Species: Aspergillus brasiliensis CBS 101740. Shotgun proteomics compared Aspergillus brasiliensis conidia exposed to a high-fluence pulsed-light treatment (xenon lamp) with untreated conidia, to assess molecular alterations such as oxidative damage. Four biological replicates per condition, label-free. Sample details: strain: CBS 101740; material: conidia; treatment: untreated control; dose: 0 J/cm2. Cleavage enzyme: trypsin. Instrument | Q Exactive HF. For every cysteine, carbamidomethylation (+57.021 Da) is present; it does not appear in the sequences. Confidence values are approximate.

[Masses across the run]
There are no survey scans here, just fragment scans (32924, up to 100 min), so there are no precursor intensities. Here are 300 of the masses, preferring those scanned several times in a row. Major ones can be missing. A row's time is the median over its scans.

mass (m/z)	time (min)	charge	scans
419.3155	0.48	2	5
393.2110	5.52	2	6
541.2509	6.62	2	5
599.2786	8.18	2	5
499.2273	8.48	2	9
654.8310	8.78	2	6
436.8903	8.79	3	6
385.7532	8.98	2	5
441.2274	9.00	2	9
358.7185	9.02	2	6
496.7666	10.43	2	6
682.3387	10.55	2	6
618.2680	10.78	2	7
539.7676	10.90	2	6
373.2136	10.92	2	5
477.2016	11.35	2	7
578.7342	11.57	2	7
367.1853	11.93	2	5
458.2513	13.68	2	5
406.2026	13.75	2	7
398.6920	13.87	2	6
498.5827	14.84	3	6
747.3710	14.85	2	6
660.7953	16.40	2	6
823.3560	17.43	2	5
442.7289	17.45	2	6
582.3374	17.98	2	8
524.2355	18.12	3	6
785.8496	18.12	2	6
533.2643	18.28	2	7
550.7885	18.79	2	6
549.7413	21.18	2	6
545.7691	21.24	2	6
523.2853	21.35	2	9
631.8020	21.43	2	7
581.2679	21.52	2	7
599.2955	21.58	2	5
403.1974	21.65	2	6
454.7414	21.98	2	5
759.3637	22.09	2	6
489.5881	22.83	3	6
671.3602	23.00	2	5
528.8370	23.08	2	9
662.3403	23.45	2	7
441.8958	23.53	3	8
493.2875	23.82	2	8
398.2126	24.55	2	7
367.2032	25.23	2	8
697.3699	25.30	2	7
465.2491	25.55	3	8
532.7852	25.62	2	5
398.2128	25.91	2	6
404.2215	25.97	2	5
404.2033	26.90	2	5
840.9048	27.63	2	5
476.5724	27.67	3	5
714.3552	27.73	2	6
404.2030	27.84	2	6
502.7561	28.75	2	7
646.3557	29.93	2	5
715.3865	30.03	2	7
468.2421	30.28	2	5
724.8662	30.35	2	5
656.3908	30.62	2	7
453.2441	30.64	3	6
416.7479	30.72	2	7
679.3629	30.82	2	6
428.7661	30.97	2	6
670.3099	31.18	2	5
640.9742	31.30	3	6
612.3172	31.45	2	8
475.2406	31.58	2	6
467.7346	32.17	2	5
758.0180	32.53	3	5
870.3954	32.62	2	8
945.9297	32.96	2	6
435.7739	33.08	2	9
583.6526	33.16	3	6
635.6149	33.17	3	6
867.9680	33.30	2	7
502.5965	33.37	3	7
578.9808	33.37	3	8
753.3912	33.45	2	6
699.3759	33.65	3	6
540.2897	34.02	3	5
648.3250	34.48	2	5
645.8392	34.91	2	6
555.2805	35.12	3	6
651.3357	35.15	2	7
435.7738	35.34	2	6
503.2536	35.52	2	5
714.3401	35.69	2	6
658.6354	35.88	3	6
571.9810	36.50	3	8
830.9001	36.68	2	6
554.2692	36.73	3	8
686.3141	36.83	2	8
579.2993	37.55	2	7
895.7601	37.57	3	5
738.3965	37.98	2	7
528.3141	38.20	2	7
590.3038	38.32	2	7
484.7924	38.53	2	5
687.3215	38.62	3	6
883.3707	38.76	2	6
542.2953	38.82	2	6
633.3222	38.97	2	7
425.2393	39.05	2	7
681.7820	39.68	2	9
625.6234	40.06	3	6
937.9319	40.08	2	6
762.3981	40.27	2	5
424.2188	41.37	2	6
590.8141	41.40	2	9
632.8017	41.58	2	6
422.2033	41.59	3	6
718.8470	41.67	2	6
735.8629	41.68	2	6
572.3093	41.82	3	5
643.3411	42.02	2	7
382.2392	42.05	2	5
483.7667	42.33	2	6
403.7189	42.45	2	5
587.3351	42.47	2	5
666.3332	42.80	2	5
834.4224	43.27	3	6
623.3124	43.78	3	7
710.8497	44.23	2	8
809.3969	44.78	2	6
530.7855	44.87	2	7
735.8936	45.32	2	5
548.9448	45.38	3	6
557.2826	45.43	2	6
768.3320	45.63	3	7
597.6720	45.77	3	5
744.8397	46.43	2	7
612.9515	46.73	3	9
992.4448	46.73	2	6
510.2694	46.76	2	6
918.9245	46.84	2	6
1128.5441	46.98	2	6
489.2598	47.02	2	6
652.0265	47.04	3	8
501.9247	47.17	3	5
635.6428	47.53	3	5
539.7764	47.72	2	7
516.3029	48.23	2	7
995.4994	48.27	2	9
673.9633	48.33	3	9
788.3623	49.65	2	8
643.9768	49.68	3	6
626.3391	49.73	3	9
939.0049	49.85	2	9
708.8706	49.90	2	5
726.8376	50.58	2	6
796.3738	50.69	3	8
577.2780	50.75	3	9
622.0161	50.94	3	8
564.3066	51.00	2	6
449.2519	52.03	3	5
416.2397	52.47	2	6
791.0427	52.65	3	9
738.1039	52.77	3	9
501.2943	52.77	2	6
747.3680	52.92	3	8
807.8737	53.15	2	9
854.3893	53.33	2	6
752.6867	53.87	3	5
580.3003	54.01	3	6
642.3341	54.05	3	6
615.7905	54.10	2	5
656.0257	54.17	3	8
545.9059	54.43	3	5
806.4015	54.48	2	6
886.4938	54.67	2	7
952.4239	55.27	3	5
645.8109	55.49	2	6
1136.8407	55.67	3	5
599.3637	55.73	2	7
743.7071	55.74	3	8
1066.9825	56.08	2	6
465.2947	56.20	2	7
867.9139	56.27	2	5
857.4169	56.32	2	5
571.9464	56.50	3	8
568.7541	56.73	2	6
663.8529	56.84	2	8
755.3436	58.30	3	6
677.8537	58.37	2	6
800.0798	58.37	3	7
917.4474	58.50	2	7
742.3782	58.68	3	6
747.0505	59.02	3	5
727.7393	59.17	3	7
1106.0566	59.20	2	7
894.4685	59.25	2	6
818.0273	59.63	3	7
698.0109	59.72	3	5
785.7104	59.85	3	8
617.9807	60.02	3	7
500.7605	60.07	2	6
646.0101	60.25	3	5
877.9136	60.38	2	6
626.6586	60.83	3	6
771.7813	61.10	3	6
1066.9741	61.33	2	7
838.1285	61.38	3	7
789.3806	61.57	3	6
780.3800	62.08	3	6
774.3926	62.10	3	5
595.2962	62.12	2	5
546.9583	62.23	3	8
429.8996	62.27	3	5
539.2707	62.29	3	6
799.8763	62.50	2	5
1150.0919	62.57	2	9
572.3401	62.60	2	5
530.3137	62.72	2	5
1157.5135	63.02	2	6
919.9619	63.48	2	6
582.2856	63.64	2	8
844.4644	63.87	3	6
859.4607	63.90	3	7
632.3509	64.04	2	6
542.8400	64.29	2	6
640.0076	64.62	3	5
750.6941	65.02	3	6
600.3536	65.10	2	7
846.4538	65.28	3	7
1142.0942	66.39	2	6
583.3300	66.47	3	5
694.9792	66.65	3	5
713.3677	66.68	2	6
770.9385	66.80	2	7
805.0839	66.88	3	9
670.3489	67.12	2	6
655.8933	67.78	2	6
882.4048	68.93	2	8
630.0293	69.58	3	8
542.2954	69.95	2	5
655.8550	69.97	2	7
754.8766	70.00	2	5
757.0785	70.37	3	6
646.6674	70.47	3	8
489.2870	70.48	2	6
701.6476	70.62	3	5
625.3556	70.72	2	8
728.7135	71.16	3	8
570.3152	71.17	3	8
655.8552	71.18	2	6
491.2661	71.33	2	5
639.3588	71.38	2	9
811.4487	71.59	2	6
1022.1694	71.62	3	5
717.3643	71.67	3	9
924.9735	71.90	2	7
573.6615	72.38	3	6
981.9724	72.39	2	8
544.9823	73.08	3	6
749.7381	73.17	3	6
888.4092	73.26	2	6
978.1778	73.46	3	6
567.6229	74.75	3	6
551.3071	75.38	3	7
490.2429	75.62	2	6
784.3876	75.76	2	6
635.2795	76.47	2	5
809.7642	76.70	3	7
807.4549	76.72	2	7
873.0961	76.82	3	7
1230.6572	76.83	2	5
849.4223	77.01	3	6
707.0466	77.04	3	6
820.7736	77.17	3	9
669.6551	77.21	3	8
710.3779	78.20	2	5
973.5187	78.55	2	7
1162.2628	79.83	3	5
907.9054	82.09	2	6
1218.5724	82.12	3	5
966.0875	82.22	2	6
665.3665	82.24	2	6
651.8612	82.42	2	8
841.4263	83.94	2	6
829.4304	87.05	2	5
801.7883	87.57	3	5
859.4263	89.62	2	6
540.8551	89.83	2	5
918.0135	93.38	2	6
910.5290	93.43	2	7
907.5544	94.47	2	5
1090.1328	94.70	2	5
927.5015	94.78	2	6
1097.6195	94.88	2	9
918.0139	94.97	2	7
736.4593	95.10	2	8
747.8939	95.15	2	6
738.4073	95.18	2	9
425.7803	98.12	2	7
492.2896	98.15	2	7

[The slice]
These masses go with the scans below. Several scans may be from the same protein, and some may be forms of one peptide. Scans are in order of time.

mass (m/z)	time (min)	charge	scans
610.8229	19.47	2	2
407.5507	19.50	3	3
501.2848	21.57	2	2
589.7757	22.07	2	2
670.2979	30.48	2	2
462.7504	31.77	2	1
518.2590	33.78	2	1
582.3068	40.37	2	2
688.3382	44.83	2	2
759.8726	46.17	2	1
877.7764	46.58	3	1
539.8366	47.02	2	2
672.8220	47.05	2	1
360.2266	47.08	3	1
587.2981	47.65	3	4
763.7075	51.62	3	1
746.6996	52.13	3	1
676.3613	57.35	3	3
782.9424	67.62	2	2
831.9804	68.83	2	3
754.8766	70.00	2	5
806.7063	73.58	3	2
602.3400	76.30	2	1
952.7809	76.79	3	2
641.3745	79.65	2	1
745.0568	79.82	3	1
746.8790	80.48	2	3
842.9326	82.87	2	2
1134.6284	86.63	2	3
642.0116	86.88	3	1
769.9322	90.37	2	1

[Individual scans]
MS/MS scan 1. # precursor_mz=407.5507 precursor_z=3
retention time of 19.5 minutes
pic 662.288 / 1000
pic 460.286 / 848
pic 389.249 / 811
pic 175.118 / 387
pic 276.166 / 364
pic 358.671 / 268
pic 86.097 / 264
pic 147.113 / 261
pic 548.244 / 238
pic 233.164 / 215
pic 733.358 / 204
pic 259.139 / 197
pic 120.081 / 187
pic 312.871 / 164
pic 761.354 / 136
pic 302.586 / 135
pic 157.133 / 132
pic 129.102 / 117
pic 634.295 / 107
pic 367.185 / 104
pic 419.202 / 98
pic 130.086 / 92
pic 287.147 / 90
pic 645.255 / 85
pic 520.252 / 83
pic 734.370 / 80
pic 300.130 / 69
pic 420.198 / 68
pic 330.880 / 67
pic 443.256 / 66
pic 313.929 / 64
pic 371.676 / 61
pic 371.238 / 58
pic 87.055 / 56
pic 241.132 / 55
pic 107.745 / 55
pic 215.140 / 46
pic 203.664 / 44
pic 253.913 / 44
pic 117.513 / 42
Ions assigned: 662.288 = b5, 460.286 = y4, 389.249 = y3, 175.118 = y1, 276.166 = y2, 86.097 = imm(L/I), 548.244 = b4, 733.358 = a6, 259.139 = y2-NH3, 120.081 = imm(F), 761.354 = b6, 634.295 = a5, 419.202 = b3, 287.147 = b2-NH3, 645.255 = b5-NH3, 520.252 = a4, 443.256 = y4-NH3, 371.238 = y3-H2O, 87.055 = imm(N), 215.140 = int IT
Suggested sequence: FRDENVAITR, probability 99%
Protein: Elongation factor 1-gamma (ASPBRDRAFT_132450, A0A1L9UBW1)

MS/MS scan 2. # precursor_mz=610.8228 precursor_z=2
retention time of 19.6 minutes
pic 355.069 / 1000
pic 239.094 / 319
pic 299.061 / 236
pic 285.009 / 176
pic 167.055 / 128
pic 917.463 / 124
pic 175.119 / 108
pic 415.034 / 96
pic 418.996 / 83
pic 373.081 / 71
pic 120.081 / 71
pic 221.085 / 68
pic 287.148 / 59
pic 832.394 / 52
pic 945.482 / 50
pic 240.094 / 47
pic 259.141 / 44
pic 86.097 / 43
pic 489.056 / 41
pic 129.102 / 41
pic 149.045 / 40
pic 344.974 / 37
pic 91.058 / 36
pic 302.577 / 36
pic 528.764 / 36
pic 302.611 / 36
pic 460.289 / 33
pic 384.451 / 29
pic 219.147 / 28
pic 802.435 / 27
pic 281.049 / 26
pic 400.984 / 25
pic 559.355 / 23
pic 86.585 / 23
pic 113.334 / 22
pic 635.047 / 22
Ions assigned: 917.463 = y8, 175.119 = y1, 120.081 = imm(F), 287.148 = b2-NH3, 832.394 = b7, 945.482 = b8, 259.141 = y2-NH3, 86.097 = imm(L/I), 460.289 = y4, 802.435 = y7, 559.355 = y5
Suggested sequence: FRDENVAITR, probability 99%
Protein: Elongation factor 1-gamma (ASPBRDRAFT_132450, A0A1L9UBW1)

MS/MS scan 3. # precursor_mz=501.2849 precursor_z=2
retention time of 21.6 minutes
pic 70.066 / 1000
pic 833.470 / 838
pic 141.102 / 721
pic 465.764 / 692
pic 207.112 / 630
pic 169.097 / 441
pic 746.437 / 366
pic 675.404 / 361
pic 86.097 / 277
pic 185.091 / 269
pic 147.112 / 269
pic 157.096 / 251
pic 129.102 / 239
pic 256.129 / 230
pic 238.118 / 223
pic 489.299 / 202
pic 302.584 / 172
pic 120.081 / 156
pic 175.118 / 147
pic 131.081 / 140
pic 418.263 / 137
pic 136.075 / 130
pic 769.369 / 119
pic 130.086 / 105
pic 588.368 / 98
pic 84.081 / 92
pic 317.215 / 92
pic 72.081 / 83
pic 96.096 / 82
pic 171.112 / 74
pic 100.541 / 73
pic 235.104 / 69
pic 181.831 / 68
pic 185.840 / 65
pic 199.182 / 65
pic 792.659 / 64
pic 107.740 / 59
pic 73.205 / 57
Ions assigned: 70.066 = imm(P), 833.470 = y9, 141.102 = a2, 465.764 = y10++, 169.097 = b2, 746.437 = y8, 675.404 = y7, 86.097 = imm(L/I), 185.091 = int PS, 147.112 = y1, 157.096 = int PS-CO, 129.102 = y1-H2O, 256.129 = b3, 238.118 = b3-H2O, 489.299 = y5, 418.263 = y4, 130.086 = y1-NH3, 588.368 = y6, 84.081 = imm(K-NH3), 317.215 = y3, 72.081 = imm(V), 171.112 = int VA
Suggested sequence: APSASVATGLK, probability 99%
Protein: 2-oxoglutarate dehydrogenase, mitochondrial (ASPBRDRAFT_43970, A0A1L9UH99)

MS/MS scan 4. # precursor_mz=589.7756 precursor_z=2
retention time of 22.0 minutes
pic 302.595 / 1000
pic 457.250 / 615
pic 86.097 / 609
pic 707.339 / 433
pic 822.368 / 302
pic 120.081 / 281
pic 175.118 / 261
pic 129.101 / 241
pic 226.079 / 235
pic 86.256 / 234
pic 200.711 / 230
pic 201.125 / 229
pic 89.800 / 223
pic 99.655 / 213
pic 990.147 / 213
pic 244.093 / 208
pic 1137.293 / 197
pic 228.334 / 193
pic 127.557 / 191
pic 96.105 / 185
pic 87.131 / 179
Ions assigned: 457.250 = y4, 86.097 = imm(L/I), 707.339 = y6, 822.368 = y7, 175.118 = y1, 226.079 = b2-H2O, 244.093 = b2
Suggested sequence: ENLDSYPNAR, probability 99%
Protein: 2-oxoglutarate dehydrogenase, mitochondrial (ASPBRDRAFT_43970, A0A1L9UH99)

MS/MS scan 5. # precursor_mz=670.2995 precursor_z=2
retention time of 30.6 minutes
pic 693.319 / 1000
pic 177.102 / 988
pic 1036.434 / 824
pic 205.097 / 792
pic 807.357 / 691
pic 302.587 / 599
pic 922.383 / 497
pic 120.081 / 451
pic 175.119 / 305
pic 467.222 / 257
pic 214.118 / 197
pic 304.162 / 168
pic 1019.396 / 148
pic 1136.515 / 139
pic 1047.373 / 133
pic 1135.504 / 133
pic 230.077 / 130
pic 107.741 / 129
Ions assigned: 693.319 = y5, 177.102 = a2, 1036.434 = b9, 205.097 = b2, 807.357 = y6, 922.383 = y7, 120.081 = imm(F), 175.119 = y1, 467.222 = y3, 214.118 = int VN, 304.162 = b3, 1019.396 = b9-NH3, 1136.515 = y9 13C, 1135.504 = y9, 230.077 = int ND
Suggested sequence: GFVNDNPEYER, probability 99%
Protein: 60S acidic ribosomal protein P0 (ASPBRDRAFT_120598, A0A1L9UU18)

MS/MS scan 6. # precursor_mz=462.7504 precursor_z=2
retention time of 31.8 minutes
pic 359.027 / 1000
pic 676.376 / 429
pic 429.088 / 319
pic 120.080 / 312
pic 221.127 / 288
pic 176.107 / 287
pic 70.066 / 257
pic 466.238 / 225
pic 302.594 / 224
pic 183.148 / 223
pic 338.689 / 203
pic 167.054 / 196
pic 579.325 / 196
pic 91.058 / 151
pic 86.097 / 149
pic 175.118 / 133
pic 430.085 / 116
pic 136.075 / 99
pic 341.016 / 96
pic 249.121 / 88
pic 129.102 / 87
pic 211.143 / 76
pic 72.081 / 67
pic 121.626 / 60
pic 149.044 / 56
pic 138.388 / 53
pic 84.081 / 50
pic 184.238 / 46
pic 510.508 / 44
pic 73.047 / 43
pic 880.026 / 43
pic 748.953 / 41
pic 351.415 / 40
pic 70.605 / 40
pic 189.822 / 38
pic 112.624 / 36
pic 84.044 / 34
Ions assigned: 676.376 = y5, 120.080 = imm(F), 221.127 = a2, 70.066 = imm(P), 466.238 = y3, 183.148 = int PL-CO, 338.689 = y5++, 579.325 = y4, 86.097 = imm(L/I), 175.118 = y1, 136.075 = imm(Y), 249.121 = b2, 211.143 = int PL, 84.044 = imm(Q-NH3)
Suggested sequence: FTPLYQR, probability 95%
Protein: Nucleosome assembly protein (ASPBRDRAFT_659363, A0A1L9UAT6)

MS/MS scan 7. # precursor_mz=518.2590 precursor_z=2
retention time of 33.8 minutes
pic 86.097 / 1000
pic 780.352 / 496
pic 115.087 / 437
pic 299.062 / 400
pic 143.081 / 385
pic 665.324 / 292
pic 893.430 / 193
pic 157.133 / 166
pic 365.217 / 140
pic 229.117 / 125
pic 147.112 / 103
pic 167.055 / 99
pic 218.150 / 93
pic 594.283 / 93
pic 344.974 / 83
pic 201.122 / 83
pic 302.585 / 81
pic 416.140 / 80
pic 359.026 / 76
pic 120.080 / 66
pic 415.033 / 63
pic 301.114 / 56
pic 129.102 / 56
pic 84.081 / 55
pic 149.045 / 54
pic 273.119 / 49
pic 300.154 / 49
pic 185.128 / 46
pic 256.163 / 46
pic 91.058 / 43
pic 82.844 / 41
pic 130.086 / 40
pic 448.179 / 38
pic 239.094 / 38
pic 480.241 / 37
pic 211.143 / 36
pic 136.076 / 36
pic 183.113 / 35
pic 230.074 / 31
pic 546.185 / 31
Ions assigned: 86.097 = imm(L/I), 780.352 = y6, 115.087 = a2, 143.081 = b2, 665.324 = y5, 893.430 = y7, 157.133 = int AI-CO, 229.117 = int ID, 201.122 = int ID-CO, 120.080 = imm(F), 300.154 = int AID, 185.128 = int AI, 256.163 = b3
Suggested sequence: AAIDFDEVR, probability 90%
Protein: Uncharacterized protein (ASPBRDRAFT_46613, A0A1L9U9Q3)

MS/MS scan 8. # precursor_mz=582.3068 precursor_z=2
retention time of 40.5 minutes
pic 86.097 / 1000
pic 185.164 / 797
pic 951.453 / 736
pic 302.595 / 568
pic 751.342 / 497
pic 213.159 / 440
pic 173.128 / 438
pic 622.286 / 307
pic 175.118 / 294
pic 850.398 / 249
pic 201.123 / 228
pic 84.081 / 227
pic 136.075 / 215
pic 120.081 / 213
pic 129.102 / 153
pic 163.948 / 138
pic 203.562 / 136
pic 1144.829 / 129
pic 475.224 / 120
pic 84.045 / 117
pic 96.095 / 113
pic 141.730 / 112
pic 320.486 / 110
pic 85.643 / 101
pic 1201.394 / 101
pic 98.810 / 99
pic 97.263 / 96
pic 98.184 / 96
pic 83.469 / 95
Ions assigned: 86.097 = imm(L/I), 185.164 = a2, 951.453 = y8, 751.342 = y6, 213.159 = b2, 173.128 = int VT-CO, 622.286 = y5, 175.118 = y1, 850.398 = y7, 201.123 = int VT, 120.081 = imm(F), 475.224 = y4, 84.045 = imm(E-H2O)
Suggested sequence: IVTVEFGNER, probability 99%
Protein: dihydroneopterin aldolase (ASPBRDRAFT_125285, A0A1L9UK33)

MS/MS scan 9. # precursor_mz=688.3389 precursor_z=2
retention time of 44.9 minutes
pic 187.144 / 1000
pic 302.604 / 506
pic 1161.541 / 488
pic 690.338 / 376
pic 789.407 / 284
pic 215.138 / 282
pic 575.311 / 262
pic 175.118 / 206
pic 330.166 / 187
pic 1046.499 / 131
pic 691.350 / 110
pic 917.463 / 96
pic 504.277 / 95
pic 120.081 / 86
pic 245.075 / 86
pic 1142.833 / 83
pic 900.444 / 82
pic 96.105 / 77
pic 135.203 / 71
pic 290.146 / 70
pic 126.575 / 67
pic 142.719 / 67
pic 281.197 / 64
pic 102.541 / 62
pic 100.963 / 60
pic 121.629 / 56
Ions assigned: 187.144 = a2, 1161.541 = y10, 690.338 = y6, 789.407 = y7, 215.138 = b2, 575.311 = y5, 175.118 = y1, 330.166 = b3, 1046.499 = y9, 917.463 = y8, 504.277 = y4, 245.075 = int DE, 900.444 = y8-NH3, 290.146 = y2
Suggested sequence: TLDEQVDATLDR, probability 99%
Protein: Transaldolase (ASPBRDRAFT_175619, A0A1L9ULK4)

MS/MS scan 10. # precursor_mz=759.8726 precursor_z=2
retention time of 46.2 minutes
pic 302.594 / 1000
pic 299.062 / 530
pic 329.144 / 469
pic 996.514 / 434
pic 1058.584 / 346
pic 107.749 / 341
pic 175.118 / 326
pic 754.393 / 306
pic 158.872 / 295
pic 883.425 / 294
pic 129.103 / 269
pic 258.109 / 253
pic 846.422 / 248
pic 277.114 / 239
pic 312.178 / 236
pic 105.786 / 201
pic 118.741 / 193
Ions assigned: 996.514 = y8, 175.118 = y1, 754.393 = y6, 883.425 = y7, 277.114 = b2, 312.178 = y2
Suggested sequence: EFVM[+15.9949]LENLTNHR, probability 99%
Protein: LTD domain-containing protein (ASPBRDRAFT_61553, A0A1L9V2F2)

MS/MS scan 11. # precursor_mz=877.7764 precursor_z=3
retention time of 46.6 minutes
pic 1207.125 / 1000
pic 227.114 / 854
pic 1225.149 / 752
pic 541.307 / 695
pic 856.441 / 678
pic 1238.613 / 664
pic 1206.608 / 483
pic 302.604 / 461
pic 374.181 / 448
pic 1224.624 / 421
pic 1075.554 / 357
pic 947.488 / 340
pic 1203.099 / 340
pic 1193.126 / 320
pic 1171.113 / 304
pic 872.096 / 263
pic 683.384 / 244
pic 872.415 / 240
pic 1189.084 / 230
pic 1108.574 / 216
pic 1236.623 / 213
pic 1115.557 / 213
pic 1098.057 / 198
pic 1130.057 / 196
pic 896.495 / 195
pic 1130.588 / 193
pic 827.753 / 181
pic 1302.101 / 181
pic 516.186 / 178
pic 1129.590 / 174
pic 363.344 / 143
Ions assigned: 227.114 = y2, 541.307 = b5, 856.441 = prec-CH4SO+++, 1238.613 = b24++, 374.181 = y3, 1075.554 = b11, 947.488 = b9, 1203.099 = b23++, 872.096 = prec-NH3+++, 683.384 = y6, 896.495 = y8
Suggested sequence: GLRVDGVSYGAQQGAM[+15.9949]EGRPIVFAH, probability 90%
Protein: LTD domain-containing protein (ASPBRDRAFT_61553, A0A1L9V2F2)

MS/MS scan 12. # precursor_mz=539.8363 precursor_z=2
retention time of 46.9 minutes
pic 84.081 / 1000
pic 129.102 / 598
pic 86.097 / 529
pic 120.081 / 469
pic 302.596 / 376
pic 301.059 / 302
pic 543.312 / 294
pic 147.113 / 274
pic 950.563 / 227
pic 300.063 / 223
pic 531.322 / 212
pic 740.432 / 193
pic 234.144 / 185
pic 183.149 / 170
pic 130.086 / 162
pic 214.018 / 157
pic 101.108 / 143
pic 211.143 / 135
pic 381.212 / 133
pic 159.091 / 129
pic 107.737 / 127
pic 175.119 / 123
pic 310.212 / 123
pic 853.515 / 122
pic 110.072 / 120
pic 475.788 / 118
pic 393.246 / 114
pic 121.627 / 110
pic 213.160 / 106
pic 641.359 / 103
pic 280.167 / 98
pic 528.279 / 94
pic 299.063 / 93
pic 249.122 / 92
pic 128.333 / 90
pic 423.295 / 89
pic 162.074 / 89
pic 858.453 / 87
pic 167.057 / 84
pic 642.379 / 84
Ions assigned: 84.081 = imm(K-NH3), 129.102 = y1-H2O, 86.097 = imm(L/I), 120.081 = imm(F), 147.113 = y1, 950.563 = y8, 531.322 = prec-NH3++, 740.432 = y6, 234.144 = y2, 130.086 = y1-NH3, 101.108 = a1, 211.143 = b4-NH3++, 381.212 = y3, 310.212 = int PLV, 853.515 = y7, 475.788 = y8++, 641.359 = y5, 528.279 = y4, 423.295 = int PLVI
Suggested sequence: KPLVIFFSK, probability 99%
Protein: 2-oxoglutarate dehydrogenase, mitochondrial (ASPBRDRAFT_43970, A0A1L9UH99)

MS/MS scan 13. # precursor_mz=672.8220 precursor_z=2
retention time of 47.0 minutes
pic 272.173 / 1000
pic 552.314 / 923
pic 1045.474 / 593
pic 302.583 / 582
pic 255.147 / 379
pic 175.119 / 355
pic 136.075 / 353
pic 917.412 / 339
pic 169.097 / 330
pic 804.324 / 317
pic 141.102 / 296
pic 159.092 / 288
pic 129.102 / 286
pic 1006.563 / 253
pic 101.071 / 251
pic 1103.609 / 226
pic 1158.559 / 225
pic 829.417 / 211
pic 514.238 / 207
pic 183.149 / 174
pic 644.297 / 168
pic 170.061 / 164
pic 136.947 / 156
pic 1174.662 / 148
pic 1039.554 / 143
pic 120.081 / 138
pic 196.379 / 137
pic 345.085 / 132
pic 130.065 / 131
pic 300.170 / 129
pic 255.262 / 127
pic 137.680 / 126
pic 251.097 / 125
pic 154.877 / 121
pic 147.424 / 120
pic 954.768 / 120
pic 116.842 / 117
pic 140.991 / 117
Ions assigned: 272.173 = y2, 1045.474 = y8, 255.147 = y2-NH3, 175.119 = y1, 917.412 = y7, 804.324 = y6, 159.092 = imm(W), 101.071 = imm(Q), 1158.559 = y9, 514.238 = y8-H2O++, 644.297 = y5, 300.170 = b2
Suggested sequence: WLQLCNEEPR, probability 99%
Protein: 2-oxoglutarate dehydrogenase, mitochondrial (ASPBRDRAFT_43970, A0A1L9UH99)

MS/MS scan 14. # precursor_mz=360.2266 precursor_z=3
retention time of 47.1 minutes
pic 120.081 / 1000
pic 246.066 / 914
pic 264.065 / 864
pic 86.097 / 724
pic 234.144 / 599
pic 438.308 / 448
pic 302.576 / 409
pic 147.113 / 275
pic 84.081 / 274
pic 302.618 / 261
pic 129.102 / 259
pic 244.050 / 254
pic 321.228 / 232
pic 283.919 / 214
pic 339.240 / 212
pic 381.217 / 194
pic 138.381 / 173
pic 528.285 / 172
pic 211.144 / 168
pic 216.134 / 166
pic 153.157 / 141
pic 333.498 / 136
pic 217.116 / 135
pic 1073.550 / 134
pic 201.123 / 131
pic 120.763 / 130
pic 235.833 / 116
The same neutral mass as scan 12, at another charge and at about the same time. The peaks in common include scan 12's y1, y2, y3 and y4.
Ions assigned: 120.081 = imm(F), 86.097 = imm(L/I), 234.144 = y2, 438.308 = b4, 147.113 = y1, 84.081 = imm(K-NH3), 129.102 = y1-H2O, 321.228 = b3-H2O, 339.240 = b3, 381.217 = y3, 528.285 = y4, 211.144 = b4-NH3++, 216.134 = y2-H2O, 217.116 = y2-NH3
Suggested sequence: KPLVIFFSK, probability 99%
Protein: 2-oxoglutarate dehydrogenase, mitochondrial (ASPBRDRAFT_43970, A0A1L9UH99)

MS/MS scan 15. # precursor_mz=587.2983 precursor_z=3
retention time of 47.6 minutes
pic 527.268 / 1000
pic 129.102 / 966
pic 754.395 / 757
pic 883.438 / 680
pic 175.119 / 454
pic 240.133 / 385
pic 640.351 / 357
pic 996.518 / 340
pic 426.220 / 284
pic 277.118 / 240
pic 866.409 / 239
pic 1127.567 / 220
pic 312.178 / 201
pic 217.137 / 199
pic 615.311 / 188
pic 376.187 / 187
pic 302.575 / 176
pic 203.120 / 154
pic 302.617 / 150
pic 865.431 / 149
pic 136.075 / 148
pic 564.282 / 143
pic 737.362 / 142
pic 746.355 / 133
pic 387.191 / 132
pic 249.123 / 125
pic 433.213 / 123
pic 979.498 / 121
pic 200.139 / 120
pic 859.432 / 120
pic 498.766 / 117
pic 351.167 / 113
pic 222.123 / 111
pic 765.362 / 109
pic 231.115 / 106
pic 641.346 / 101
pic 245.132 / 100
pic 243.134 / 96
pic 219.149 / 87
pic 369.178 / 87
Against scan 10, the neutral mass is about 241.14 Da heavier. The peaks in common include that scan's y1, y2, y6, y7 and y8.
Ions assigned: 527.268 = y4, 754.395 = y6, 883.438 = y7, 175.119 = y1, 240.133 = b2-H2O, 640.351 = y5, 996.518 = y8, 426.220 = y3, 277.118 = int EF, 866.409 = y7-NH3, 1127.567 = y9, 312.178 = y2, 217.137 = int ML-CO, 615.311 = b5-H2O, 376.187 = int EFV, 203.120 = int VM-CO, 865.431 = y7-H2O, 564.282 = y9++, 737.362 = y6-NH3, 746.355 = b6-H2O, 387.191 = b3, 249.123 = int EF-CO, 433.213 = y7-H2O++, 979.498 = y8-NH3, 859.432 = b7-H2O, 498.766 = y8++, 231.115 = int VM, 245.132 = int ML, 243.134 = int LE, 369.178 = b3-H2O
Suggested sequence: EKEFVMLENLTNHR, probability 99%
Protein: LTD domain-containing protein (ASPBRDRAFT_61553, A0A1L9V2F2)

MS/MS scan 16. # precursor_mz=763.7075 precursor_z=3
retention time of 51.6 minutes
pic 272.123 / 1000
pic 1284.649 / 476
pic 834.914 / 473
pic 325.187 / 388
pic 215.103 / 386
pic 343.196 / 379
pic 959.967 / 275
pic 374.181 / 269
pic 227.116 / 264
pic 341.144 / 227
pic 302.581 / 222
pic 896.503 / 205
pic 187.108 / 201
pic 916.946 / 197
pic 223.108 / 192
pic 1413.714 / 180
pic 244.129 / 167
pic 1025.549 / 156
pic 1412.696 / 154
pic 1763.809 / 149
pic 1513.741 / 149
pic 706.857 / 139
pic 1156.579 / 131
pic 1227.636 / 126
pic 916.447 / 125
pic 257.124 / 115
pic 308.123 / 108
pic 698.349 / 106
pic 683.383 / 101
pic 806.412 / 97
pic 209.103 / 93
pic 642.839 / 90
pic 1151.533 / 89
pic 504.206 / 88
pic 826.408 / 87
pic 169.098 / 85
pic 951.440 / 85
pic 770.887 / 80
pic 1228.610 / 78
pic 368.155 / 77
Relative to scan 11, the neutral mass is about 342.21 Da lighter. Recurring here: that scan's y2, y3, y6 and y8.
Ions assigned: 272.123 = b3, 1284.649 = y12, 834.914 = y16++, 215.103 = b2, 959.967 = y18++, 374.181 = y3, 227.116 = y2, 896.503 = y8, 187.108 = a2, 916.946 = y17++ 13C, 244.129 = a3, 1025.549 = y9, 1412.696 = y13, 706.857 = y13++, 1156.579 = y10, 1227.636 = y11, 916.447 = y17++, 257.124 = int QQ, 308.123 = int SYG, 698.349 = y13-NH3++, 683.383 = y6, 806.412 = y15++, 209.103 = y2-H2O, 642.839 = y12++, 826.408 = y16-NH3++, 951.440 = y18-NH3++, 770.887 = y14++
Suggested sequence: VDGVSYGAQQGAMEGRPIVFAH, probability 99%
Protein: LTD domain-containing protein (ASPBRDRAFT_61553, A0A1L9V2F2)

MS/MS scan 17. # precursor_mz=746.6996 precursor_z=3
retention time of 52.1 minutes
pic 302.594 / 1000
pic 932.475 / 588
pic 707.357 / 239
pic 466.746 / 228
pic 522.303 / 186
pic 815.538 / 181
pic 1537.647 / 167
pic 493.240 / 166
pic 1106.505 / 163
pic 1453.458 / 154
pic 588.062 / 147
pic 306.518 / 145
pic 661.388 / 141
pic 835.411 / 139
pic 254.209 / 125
Ions assigned: 932.475 = y10, 707.357 = y7, 466.746 = y10++, 493.240 = y5, 1106.505 = b10, 835.411 = y9
Suggested sequence: KTFDPDTDSVLSPGALTSGSSR, probability 60%
Protein: Peptidase S59 domain-containing protein (ASPBRDRAFT_178904, A0A1L9UH29), if the peptide is right

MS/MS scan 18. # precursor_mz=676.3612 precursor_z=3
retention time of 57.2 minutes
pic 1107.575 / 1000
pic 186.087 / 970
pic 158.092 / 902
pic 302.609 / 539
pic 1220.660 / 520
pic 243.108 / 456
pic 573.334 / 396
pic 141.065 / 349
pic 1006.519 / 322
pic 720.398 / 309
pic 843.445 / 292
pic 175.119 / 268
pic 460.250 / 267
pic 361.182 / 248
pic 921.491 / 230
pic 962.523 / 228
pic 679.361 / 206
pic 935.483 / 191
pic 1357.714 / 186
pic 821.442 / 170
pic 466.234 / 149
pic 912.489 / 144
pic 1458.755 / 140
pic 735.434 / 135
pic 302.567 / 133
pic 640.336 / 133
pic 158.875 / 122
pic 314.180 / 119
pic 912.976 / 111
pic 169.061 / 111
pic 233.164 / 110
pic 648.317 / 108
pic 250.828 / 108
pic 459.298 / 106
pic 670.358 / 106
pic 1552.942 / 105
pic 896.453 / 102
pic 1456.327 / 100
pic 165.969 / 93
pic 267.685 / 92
Ions assigned: 1107.575 = y10, 186.087 = b2, 158.092 = a2, 1220.660 = y11, 243.108 = b3, 573.334 = y5, 1006.519 = y9, 720.398 = y6, 843.445 = y15++, 175.119 = y1, 460.250 = y4, 361.182 = y3, 921.491 = y17++, 679.361 = y12++, 935.483 = y8, 1357.714 = y12, 821.442 = y7, 912.489 = y17-H2O++, 1458.755 = y13, 912.976 = y17-NH3++, 169.061 = b2-NH3, 670.358 = b7
Suggested sequence: NAGVLNTHLTANTFLVGER, probability 99%
Protein: Elongation factor 1-gamma (ASPBRDRAFT_132450, A0A1L9UBW1)

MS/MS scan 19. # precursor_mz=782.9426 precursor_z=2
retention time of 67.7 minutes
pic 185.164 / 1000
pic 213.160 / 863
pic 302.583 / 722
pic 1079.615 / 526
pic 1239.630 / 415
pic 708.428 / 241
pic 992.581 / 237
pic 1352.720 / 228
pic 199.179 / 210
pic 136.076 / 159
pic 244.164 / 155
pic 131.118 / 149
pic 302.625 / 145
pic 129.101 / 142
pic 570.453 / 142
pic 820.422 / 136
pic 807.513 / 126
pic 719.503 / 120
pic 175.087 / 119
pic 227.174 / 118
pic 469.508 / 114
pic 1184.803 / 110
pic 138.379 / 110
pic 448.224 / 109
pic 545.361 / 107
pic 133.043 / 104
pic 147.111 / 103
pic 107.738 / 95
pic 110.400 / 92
Ions assigned: 185.164 = a2, 213.160 = b2, 1079.615 = y10, 1239.630 = y11, 708.428 = y6, 992.581 = y9, 1352.720 = y12, 199.179 = int IL-CO, 136.076 = imm(Y), 129.101 = y1-H2O, 807.513 = y7, 227.174 = int IL, 545.361 = y5, 133.043 = imm(C(cam)), 147.111 = y1
Suggested sequence: VILCSGQVYTALLK, probability 99%
Protein: 2-oxoglutarate dehydrogenase, mitochondrial (ASPBRDRAFT_43970, A0A1L9UH99)

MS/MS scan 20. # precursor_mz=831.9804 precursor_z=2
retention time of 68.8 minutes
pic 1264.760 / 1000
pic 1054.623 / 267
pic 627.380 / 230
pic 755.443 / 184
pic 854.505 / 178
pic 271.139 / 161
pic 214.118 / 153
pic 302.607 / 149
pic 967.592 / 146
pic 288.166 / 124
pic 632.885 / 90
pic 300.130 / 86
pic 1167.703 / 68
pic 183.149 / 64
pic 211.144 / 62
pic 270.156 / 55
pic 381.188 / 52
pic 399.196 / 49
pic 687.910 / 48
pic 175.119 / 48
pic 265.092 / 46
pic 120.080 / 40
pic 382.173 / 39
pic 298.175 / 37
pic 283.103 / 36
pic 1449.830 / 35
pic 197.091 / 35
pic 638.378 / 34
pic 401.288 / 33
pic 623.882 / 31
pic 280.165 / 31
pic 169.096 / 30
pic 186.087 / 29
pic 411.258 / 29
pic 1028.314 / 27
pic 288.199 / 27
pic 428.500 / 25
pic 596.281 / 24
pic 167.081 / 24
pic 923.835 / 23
Ions assigned: 1264.760 = y11, 1054.623 = y9, 627.380 = y5, 755.443 = y6, 854.505 = y7, 271.139 = b3, 214.118 = b2, 967.592 = y8, 632.885 = y11++, 300.130 = int NGQ, 1167.703 = y10, 183.149 = int PL-CO, 211.144 = int PL, 381.188 = b4-H2O, 399.196 = b4, 687.910 = y12-H2O++, 175.119 = y1, 382.173 = b4-NH3, 298.175 = int PLS, 1449.830 = y13, 197.091 = b2-NH3, 401.288 = y3, 623.882 = y11-H2O++, 280.165 = int PLS-H2O, 186.087 = int GQ, 411.258 = int PLSL, 288.199 = y2
Suggested sequence: VNGQPLSLVQPEILR, probability 99%
Protein: 40S ribosomal protein S16 (ASPBRDRAFT_144840, A0A1L9UX61)

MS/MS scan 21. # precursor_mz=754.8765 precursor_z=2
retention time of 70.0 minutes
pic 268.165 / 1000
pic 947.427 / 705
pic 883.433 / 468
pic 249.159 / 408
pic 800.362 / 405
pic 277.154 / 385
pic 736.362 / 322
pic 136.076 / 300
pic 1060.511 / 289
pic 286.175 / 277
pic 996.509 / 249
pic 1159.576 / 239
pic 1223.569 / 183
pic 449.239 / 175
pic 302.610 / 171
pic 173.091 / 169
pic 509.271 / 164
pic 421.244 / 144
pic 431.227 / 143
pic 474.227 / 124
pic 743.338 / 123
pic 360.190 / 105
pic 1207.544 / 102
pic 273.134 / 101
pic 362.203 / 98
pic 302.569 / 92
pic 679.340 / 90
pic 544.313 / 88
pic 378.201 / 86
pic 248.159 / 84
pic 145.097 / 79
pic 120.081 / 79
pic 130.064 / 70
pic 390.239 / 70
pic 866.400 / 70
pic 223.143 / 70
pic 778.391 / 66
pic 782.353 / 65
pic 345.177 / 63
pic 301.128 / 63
Ions assigned: 268.165 = b3-H2O, 947.427 = y8, 883.433 = y8-CH4SO, 249.159 = int IY-CO, 800.362 = y7, 277.154 = int IY, 736.362 = y7-CH4SO, 136.076 = imm(Y), 1060.511 = y9, 286.175 = b3, 996.509 = y9-CH4SO, 1159.576 = y10-CH4SO, 1223.569 = y10, 449.239 = b4, 173.091 = b2, 509.271 = y4, 421.244 = a4, 431.227 = b4-H2O, 743.338 = y6, 360.190 = int TIY-H2O, 362.203 = y3, 679.340 = y6-CH4SO, 544.313 = b5-H2O, 378.201 = int TIY, 248.159 = y2, 145.097 = a2, 120.081 = imm(F), 390.239 = int IYL, 782.353 = y7-H2O, 345.177 = y3-NH3
Suggested sequence: ATIYLFGSM[+15.9949]FNTK, probability 99%
Protein: LTD domain-containing protein (ASPBRDRAFT_61553, A0A1L9V2F2)

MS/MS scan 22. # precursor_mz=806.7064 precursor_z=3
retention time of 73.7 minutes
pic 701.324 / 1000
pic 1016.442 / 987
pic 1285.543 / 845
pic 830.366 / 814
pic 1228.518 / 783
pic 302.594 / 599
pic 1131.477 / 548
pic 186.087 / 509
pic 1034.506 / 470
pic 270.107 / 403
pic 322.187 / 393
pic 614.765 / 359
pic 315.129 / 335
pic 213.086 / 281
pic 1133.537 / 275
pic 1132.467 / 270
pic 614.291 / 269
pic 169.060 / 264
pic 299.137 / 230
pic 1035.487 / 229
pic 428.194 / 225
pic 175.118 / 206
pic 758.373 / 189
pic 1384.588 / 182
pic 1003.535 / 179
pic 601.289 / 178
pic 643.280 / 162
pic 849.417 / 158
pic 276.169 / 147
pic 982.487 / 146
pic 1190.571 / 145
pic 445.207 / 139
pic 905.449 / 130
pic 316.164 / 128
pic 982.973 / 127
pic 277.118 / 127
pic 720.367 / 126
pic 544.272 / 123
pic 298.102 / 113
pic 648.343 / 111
Ions assigned: 701.324 = y5, 1016.442 = y7, 1285.543 = y10, 830.366 = y6, 1228.518 = y9, 1131.477 = y8, 186.087 = b2, 270.107 = int GPD, 322.187 = y2, 614.765 = y9++, 315.129 = b3, 213.086 = int PD, 614.291 = y4, 169.060 = b2-NH3, 299.137 = y4-NH3++, 175.118 = y1, 758.373 = b7, 643.280 = y10++, 276.169 = int FK, 1190.571 = b11, 445.207 = int PAFE, 905.449 = b8, 316.164 = int PAF, 277.118 = int EF, 544.272 = int PAFEV, 298.102 = b3-NH3
Suggested sequence: GQEFKPAFEVGPDWESYEFR, probability 99%
Protein: Elongation factor 1-gamma (ASPBRDRAFT_132450, A0A1L9UBW1)

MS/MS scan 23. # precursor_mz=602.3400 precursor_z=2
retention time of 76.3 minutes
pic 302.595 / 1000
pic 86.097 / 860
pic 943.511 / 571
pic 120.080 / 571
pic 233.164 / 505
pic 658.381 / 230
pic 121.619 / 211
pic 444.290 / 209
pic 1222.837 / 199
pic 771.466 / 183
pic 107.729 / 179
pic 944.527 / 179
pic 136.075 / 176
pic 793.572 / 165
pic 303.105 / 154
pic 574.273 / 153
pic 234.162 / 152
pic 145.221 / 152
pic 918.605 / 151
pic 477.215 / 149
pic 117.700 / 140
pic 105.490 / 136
Ions assigned: 86.097 = imm(L/I), 943.511 = y9, 120.080 = imm(F), 233.164 = a2, 658.381 = y6, 444.290 = y4, 771.466 = y7
Suggested sequence: IFGDLVDIGVR, probability 90%
Protein: Peptidase S59 domain-containing protein (ASPBRDRAFT_178904, A0A1L9UH29)

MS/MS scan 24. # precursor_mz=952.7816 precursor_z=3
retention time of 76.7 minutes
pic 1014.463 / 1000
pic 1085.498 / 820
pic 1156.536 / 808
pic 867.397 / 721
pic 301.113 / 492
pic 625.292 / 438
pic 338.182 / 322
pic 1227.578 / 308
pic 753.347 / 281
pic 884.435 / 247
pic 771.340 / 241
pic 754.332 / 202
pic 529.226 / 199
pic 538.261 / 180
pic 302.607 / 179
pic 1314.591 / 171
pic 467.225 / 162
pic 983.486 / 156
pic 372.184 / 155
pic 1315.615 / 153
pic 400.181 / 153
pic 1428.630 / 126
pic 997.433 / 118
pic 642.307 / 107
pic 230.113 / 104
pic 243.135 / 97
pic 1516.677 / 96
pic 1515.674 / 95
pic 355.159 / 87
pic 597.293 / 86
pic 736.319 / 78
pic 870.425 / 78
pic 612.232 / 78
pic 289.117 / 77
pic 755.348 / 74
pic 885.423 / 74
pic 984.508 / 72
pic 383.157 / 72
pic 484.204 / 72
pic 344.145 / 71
Ions assigned: 1014.463 = y8, 1085.498 = y9, 1156.536 = y10, 867.397 = y7, 301.113 = b3, 625.292 = y5, 338.182 = y2, 1227.578 = y11, 753.347 = y6, 884.435 = b8, 771.340 = b7, 754.332 = b7-NH3, 529.226 = b5, 538.261 = y4, 1314.591 = y12, 467.225 = y3, 983.486 = b9, 372.184 = a4, 400.181 = b4, 1428.630 = y13, 997.433 = y8-NH3, 642.307 = b6, 230.113 = int QT, 243.135 = int EL, 1516.677 = y14 13C, 1515.674 = y14, 736.319 = y6-NH3, 383.157 = b4-NH3, 344.145 = int DVE
Suggested sequence: ANDVELELVQTESNSAAAFNQSAEYR, probability 99%
Protein: Elongation factor 1-gamma (ASPBRDRAFT_132450, A0A1L9UBW1)

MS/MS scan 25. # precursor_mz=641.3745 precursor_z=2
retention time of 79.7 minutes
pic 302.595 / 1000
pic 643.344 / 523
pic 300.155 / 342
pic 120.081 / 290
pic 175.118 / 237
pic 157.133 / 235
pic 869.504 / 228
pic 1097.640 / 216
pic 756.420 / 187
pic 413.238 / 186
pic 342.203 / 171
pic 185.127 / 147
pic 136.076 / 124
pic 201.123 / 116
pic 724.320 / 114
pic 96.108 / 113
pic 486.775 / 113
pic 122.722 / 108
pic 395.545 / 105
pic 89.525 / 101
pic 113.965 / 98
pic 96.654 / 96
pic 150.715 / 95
Ions assigned: 643.344 = y5, 300.155 = b3, 175.118 = y1, 157.133 = a2, 869.504 = y7, 756.420 = y6, 413.238 = b4, 342.203 = int IDL, 185.127 = b2
Suggested sequence: AIDLLLPELER, probability 99%
Protein: eIF-2-alpha kinase activator GCN1 (ASPBRDRAFT_344574, A0A1L9U713)

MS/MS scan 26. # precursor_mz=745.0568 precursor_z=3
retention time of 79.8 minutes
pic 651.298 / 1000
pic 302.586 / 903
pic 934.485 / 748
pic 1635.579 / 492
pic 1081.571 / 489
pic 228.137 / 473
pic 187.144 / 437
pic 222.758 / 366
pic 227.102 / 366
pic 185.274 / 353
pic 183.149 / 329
Ions assigned: 651.298 = y5, 934.485 = y8, 1081.571 = y9, 187.144 = a2, 227.102 = int PE
Suggested sequence: TLKPWVPEEAFGLLPDYEK as its M+1 isotope, probability 60%
Protein: Histone acetyltransferase type B catalytic subunit (ASPBRDRAFT_406124, A0A1L9UXG9), if the peptide is right

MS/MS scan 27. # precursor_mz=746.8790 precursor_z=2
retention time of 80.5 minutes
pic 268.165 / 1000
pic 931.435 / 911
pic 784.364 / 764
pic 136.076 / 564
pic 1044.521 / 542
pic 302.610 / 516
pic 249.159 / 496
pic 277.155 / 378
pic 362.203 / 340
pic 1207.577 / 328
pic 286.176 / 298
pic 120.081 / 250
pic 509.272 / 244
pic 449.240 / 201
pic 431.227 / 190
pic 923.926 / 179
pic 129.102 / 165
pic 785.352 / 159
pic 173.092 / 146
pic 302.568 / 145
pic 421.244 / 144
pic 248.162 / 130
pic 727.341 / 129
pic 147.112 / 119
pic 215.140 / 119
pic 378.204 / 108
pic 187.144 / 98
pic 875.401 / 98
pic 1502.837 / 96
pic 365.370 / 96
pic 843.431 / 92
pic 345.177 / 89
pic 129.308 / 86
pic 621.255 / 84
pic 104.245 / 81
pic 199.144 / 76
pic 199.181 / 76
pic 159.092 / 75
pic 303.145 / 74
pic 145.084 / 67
Compared with scan 21, this peptide measures about 15.99 Da lighter. Recurring here: that scan's b2, b3, b4, y2, y3 and y4. Moved by the same mass: scan 21's y6 to 727.341, y7 to 784.364, y8 to 931.435, y9 to 1044.521, y10 to 1207.577.
Ions assigned: 268.165 = b3-H2O, 931.435 = y8, 784.364 = y7, 136.076 = imm(Y), 1044.521 = y9, 249.159 = int IY-CO, 277.155 = int IY, 362.203 = y3, 1207.577 = y10, 286.176 = b3, 120.081 = imm(F), 509.272 = y4, 449.240 = b4, 431.227 = b4-H2O, 129.102 = y1-H2O, 173.092 = b2, 421.244 = a4, 248.162 = y2, 727.341 = y6, 147.112 = y1, 215.140 = int TI, 378.204 = int TIY, 187.144 = int TI-CO, 345.177 = y3-NH3
Suggested sequence: ATIYLFGSMFNTK, probability 99%
Protein: LTD domain-containing protein (ASPBRDRAFT_61553, A0A1L9V2F2)

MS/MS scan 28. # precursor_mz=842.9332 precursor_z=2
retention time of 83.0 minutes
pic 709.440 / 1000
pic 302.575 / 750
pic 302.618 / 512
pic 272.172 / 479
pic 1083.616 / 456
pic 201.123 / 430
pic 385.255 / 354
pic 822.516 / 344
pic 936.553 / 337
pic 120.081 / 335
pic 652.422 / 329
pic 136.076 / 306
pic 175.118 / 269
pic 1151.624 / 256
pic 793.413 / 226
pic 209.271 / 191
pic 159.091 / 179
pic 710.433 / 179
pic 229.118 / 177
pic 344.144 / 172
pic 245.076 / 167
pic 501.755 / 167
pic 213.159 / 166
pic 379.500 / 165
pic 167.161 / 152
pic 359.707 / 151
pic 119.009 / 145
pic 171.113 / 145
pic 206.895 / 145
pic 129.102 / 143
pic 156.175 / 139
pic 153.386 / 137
Ions assigned: 709.440 = y7, 272.172 = y2, 1083.616 = y10, 201.123 = a2, 385.255 = y3, 822.516 = y8, 936.553 = y9, 120.081 = imm(F), 652.422 = y6, 175.118 = y1, 229.118 = b2, 344.144 = b3, 245.076 = int DE, 171.113 = int LG
Suggested sequence: DLDEEFNLGPGILPR, probability 99%
Protein: 2-oxoglutarate dehydrogenase, mitochondrial (ASPBRDRAFT_43970, A0A1L9UH99)

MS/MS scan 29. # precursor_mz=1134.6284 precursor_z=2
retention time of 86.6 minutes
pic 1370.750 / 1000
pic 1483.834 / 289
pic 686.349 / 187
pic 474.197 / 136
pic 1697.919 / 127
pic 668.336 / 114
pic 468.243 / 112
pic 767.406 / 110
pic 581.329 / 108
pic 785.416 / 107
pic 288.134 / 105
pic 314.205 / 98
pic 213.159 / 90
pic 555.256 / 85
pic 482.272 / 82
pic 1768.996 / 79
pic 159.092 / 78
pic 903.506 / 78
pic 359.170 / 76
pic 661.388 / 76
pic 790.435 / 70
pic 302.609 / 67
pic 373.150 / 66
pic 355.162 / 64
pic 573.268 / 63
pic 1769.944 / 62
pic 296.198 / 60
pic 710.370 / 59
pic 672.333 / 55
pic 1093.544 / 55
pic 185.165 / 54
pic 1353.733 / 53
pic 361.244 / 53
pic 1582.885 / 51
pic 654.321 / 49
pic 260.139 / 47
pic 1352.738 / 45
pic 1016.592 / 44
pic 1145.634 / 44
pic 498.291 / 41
Ions assigned: no assignments
Suggested sequence: not identified

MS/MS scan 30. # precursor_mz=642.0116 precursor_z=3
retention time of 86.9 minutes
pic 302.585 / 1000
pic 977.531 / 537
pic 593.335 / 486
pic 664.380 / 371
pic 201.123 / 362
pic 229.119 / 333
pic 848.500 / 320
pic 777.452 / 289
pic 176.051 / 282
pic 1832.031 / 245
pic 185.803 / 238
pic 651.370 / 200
Ions assigned: 977.531 = y9, 593.335 = y5, 664.380 = y6, 201.123 = a2, 229.119 = b2, 848.500 = y8, 777.452 = y7
Suggested sequence: VEATAFQTVEALATFVAR, probability 90%
Protein: dihydroneopterin aldolase (ASPBRDRAFT_125285, A0A1L9UK33)

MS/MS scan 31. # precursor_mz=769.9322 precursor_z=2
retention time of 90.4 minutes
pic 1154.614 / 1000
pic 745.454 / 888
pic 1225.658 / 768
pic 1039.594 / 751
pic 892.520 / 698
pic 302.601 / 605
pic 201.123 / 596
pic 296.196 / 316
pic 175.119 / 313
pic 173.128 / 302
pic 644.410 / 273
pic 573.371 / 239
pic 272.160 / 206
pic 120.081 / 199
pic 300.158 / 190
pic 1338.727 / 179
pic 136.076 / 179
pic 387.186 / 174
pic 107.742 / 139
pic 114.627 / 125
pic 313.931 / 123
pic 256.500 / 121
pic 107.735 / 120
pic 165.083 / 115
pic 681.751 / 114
Ions assigned: 1154.614 = y10, 745.454 = y7, 1225.658 = y11, 1039.594 = y9, 892.520 = y8, 201.123 = b2, 296.196 = b3-H2O, 175.119 = y1, 173.128 = a2, 644.410 = y6, 573.371 = y5, 272.160 = int SLA, 120.081 = imm(F), 300.158 = int LAD, 1338.727 = y12, 387.186 = int SLAD
Suggested sequence: ISLADFFTAALLTR, probability 99%
Protein: Elongation factor 1-gamma (ASPBRDRAFT_132450, A0A1L9UBW1)

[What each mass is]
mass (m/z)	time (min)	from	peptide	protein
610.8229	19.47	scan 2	FRDENVAITR	Elongation factor 1-gamma (A0A1L9UBW1)
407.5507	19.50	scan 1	FRDENVAITR	Elongation factor 1-gamma (A0A1L9UBW1)
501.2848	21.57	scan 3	APSASVATGLK	2-oxoglutarate dehydrogenase, mitochondrial (A0A1L9UH99)
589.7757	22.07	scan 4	ENLDSYPNAR	2-oxoglutarate dehydrogenase, mitochondrial (A0A1L9UH99)
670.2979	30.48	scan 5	GFVNDNPEYER	60S acidic ribosomal protein P0 (A0A1L9UU18)
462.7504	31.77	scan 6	FTPLYQR	Nucleosome assembly protein (A0A1L9UAT6)
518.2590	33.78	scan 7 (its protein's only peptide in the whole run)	AAIDFDEVR	Uncharacterized protein (A0A1L9U9Q3) (rests on one peptide)
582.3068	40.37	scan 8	IVTVEFGNER	dihydroneopterin aldolase (A0A1L9UK33)
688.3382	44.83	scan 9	TLDEQVDATLDR	Transaldolase (A0A1L9ULK4)
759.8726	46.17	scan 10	EFVM[+15.9949]LENLTNHR	LTD domain-containing protein (A0A1L9V2F2)
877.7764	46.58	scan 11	GLRVDGVSYGAQQGAM[+15.9949]EGRPIVFAH	LTD domain-containing protein (A0A1L9V2F2)
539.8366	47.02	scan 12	KPLVIFFSK	2-oxoglutarate dehydrogenase, mitochondrial (A0A1L9UH99)
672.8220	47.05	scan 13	WLQLCNEEPR	2-oxoglutarate dehydrogenase, mitochondrial (A0A1L9UH99)
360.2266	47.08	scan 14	KPLVIFFSK	2-oxoglutarate dehydrogenase, mitochondrial (A0A1L9UH99)
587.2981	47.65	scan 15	EKEFVMLENLTNHR	LTD domain-containing protein (A0A1L9V2F2)
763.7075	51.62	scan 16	VDGVSYGAQQGAMEGRPIVFAH	LTD domain-containing protein (A0A1L9V2F2)
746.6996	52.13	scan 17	KTFDPDTDSVLSPGALTSGSSR (uncertain)	Peptidase S59 domain-containing protein (A0A1L9UH29), if the peptide is right
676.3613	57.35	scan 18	NAGVLNTHLTANTFLVGER	Elongation factor 1-gamma (A0A1L9UBW1)
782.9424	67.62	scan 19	VILCSGQVYTALLK	2-oxoglutarate dehydrogenase, mitochondrial (A0A1L9UH99)
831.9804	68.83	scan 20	VNGQPLSLVQPEILR	40S ribosomal protein S16 (A0A1L9UX61)
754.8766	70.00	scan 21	ATIYLFGSM[+15.9949]FNTK	LTD domain-containing protein (A0A1L9V2F2)
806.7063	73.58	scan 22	GQEFKPAFEVGPDWESYEFR	Elongation factor 1-gamma (A0A1L9UBW1)
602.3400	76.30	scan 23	IFGDLVDIGVR	Peptidase S59 domain-containing protein (A0A1L9UH29)
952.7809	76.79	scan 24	ANDVELELVQTESNSAAAFNQSAEYR	Elongation factor 1-gamma (A0A1L9UBW1)
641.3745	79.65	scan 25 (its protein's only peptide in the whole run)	AIDLLLPELER	eIF-2-alpha kinase activator GCN1 (A0A1L9U713) (rests on one peptide)
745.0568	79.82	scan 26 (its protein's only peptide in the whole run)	TLKPWVPEEAFGLLPDYEK as its M+1 isotope (uncertain)	Histone acetyltransferase type B catalytic subunit (A0A1L9UXG9), if the peptide is right (rests on one peptide)
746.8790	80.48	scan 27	ATIYLFGSMFNTK	LTD domain-containing protein (A0A1L9V2F2)
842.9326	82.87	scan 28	DLDEEFNLGPGILPR	2-oxoglutarate dehydrogenase, mitochondrial (A0A1L9UH99)
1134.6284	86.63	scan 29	unassigned	-
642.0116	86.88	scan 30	VEATAFQTVEALATFVAR	dihydroneopterin aldolase (A0A1L9UK33)
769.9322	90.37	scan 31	ISLADFFTAALLTR	Elongation factor 1-gamma (A0A1L9UBW1)

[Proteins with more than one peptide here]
- Scans 1, 2, 18, 22, 24 and 31: 5 peptides of Elongation factor 1-gamma (ASPBRDRAFT_132450, A0A1L9UBW1). These scans cover residues 24-49, 141-173, 183-192 and 351-370 of its 409 residues.
- Scans 3, 4, 12, 13, 14, 19 and 28: 6 peptides of 2-oxoglutarate dehydrogenase, mitochondrial (ASPBRDRAFT_43970, A0A1L9UH99). These scans cover residues 204-218, 823-832, 874-882, 925-938, 966-975 and 1018-1028 of its 1053 residues.
- Scans 8 and 30: 2 peptides of dihydroneopterin aldolase (ASPBRDRAFT_125285, A0A1L9UK33). These scans cover residues 290-317 of its 350 residues.
- Scans 10, 11, 15, 16, 21 and 27: 5 peptides of LTD domain-containing protein (ASPBRDRAFT_61553, A0A1L9V2F2). These scans cover residues 166-178, 272-285 and 338-362 of its 362 residues.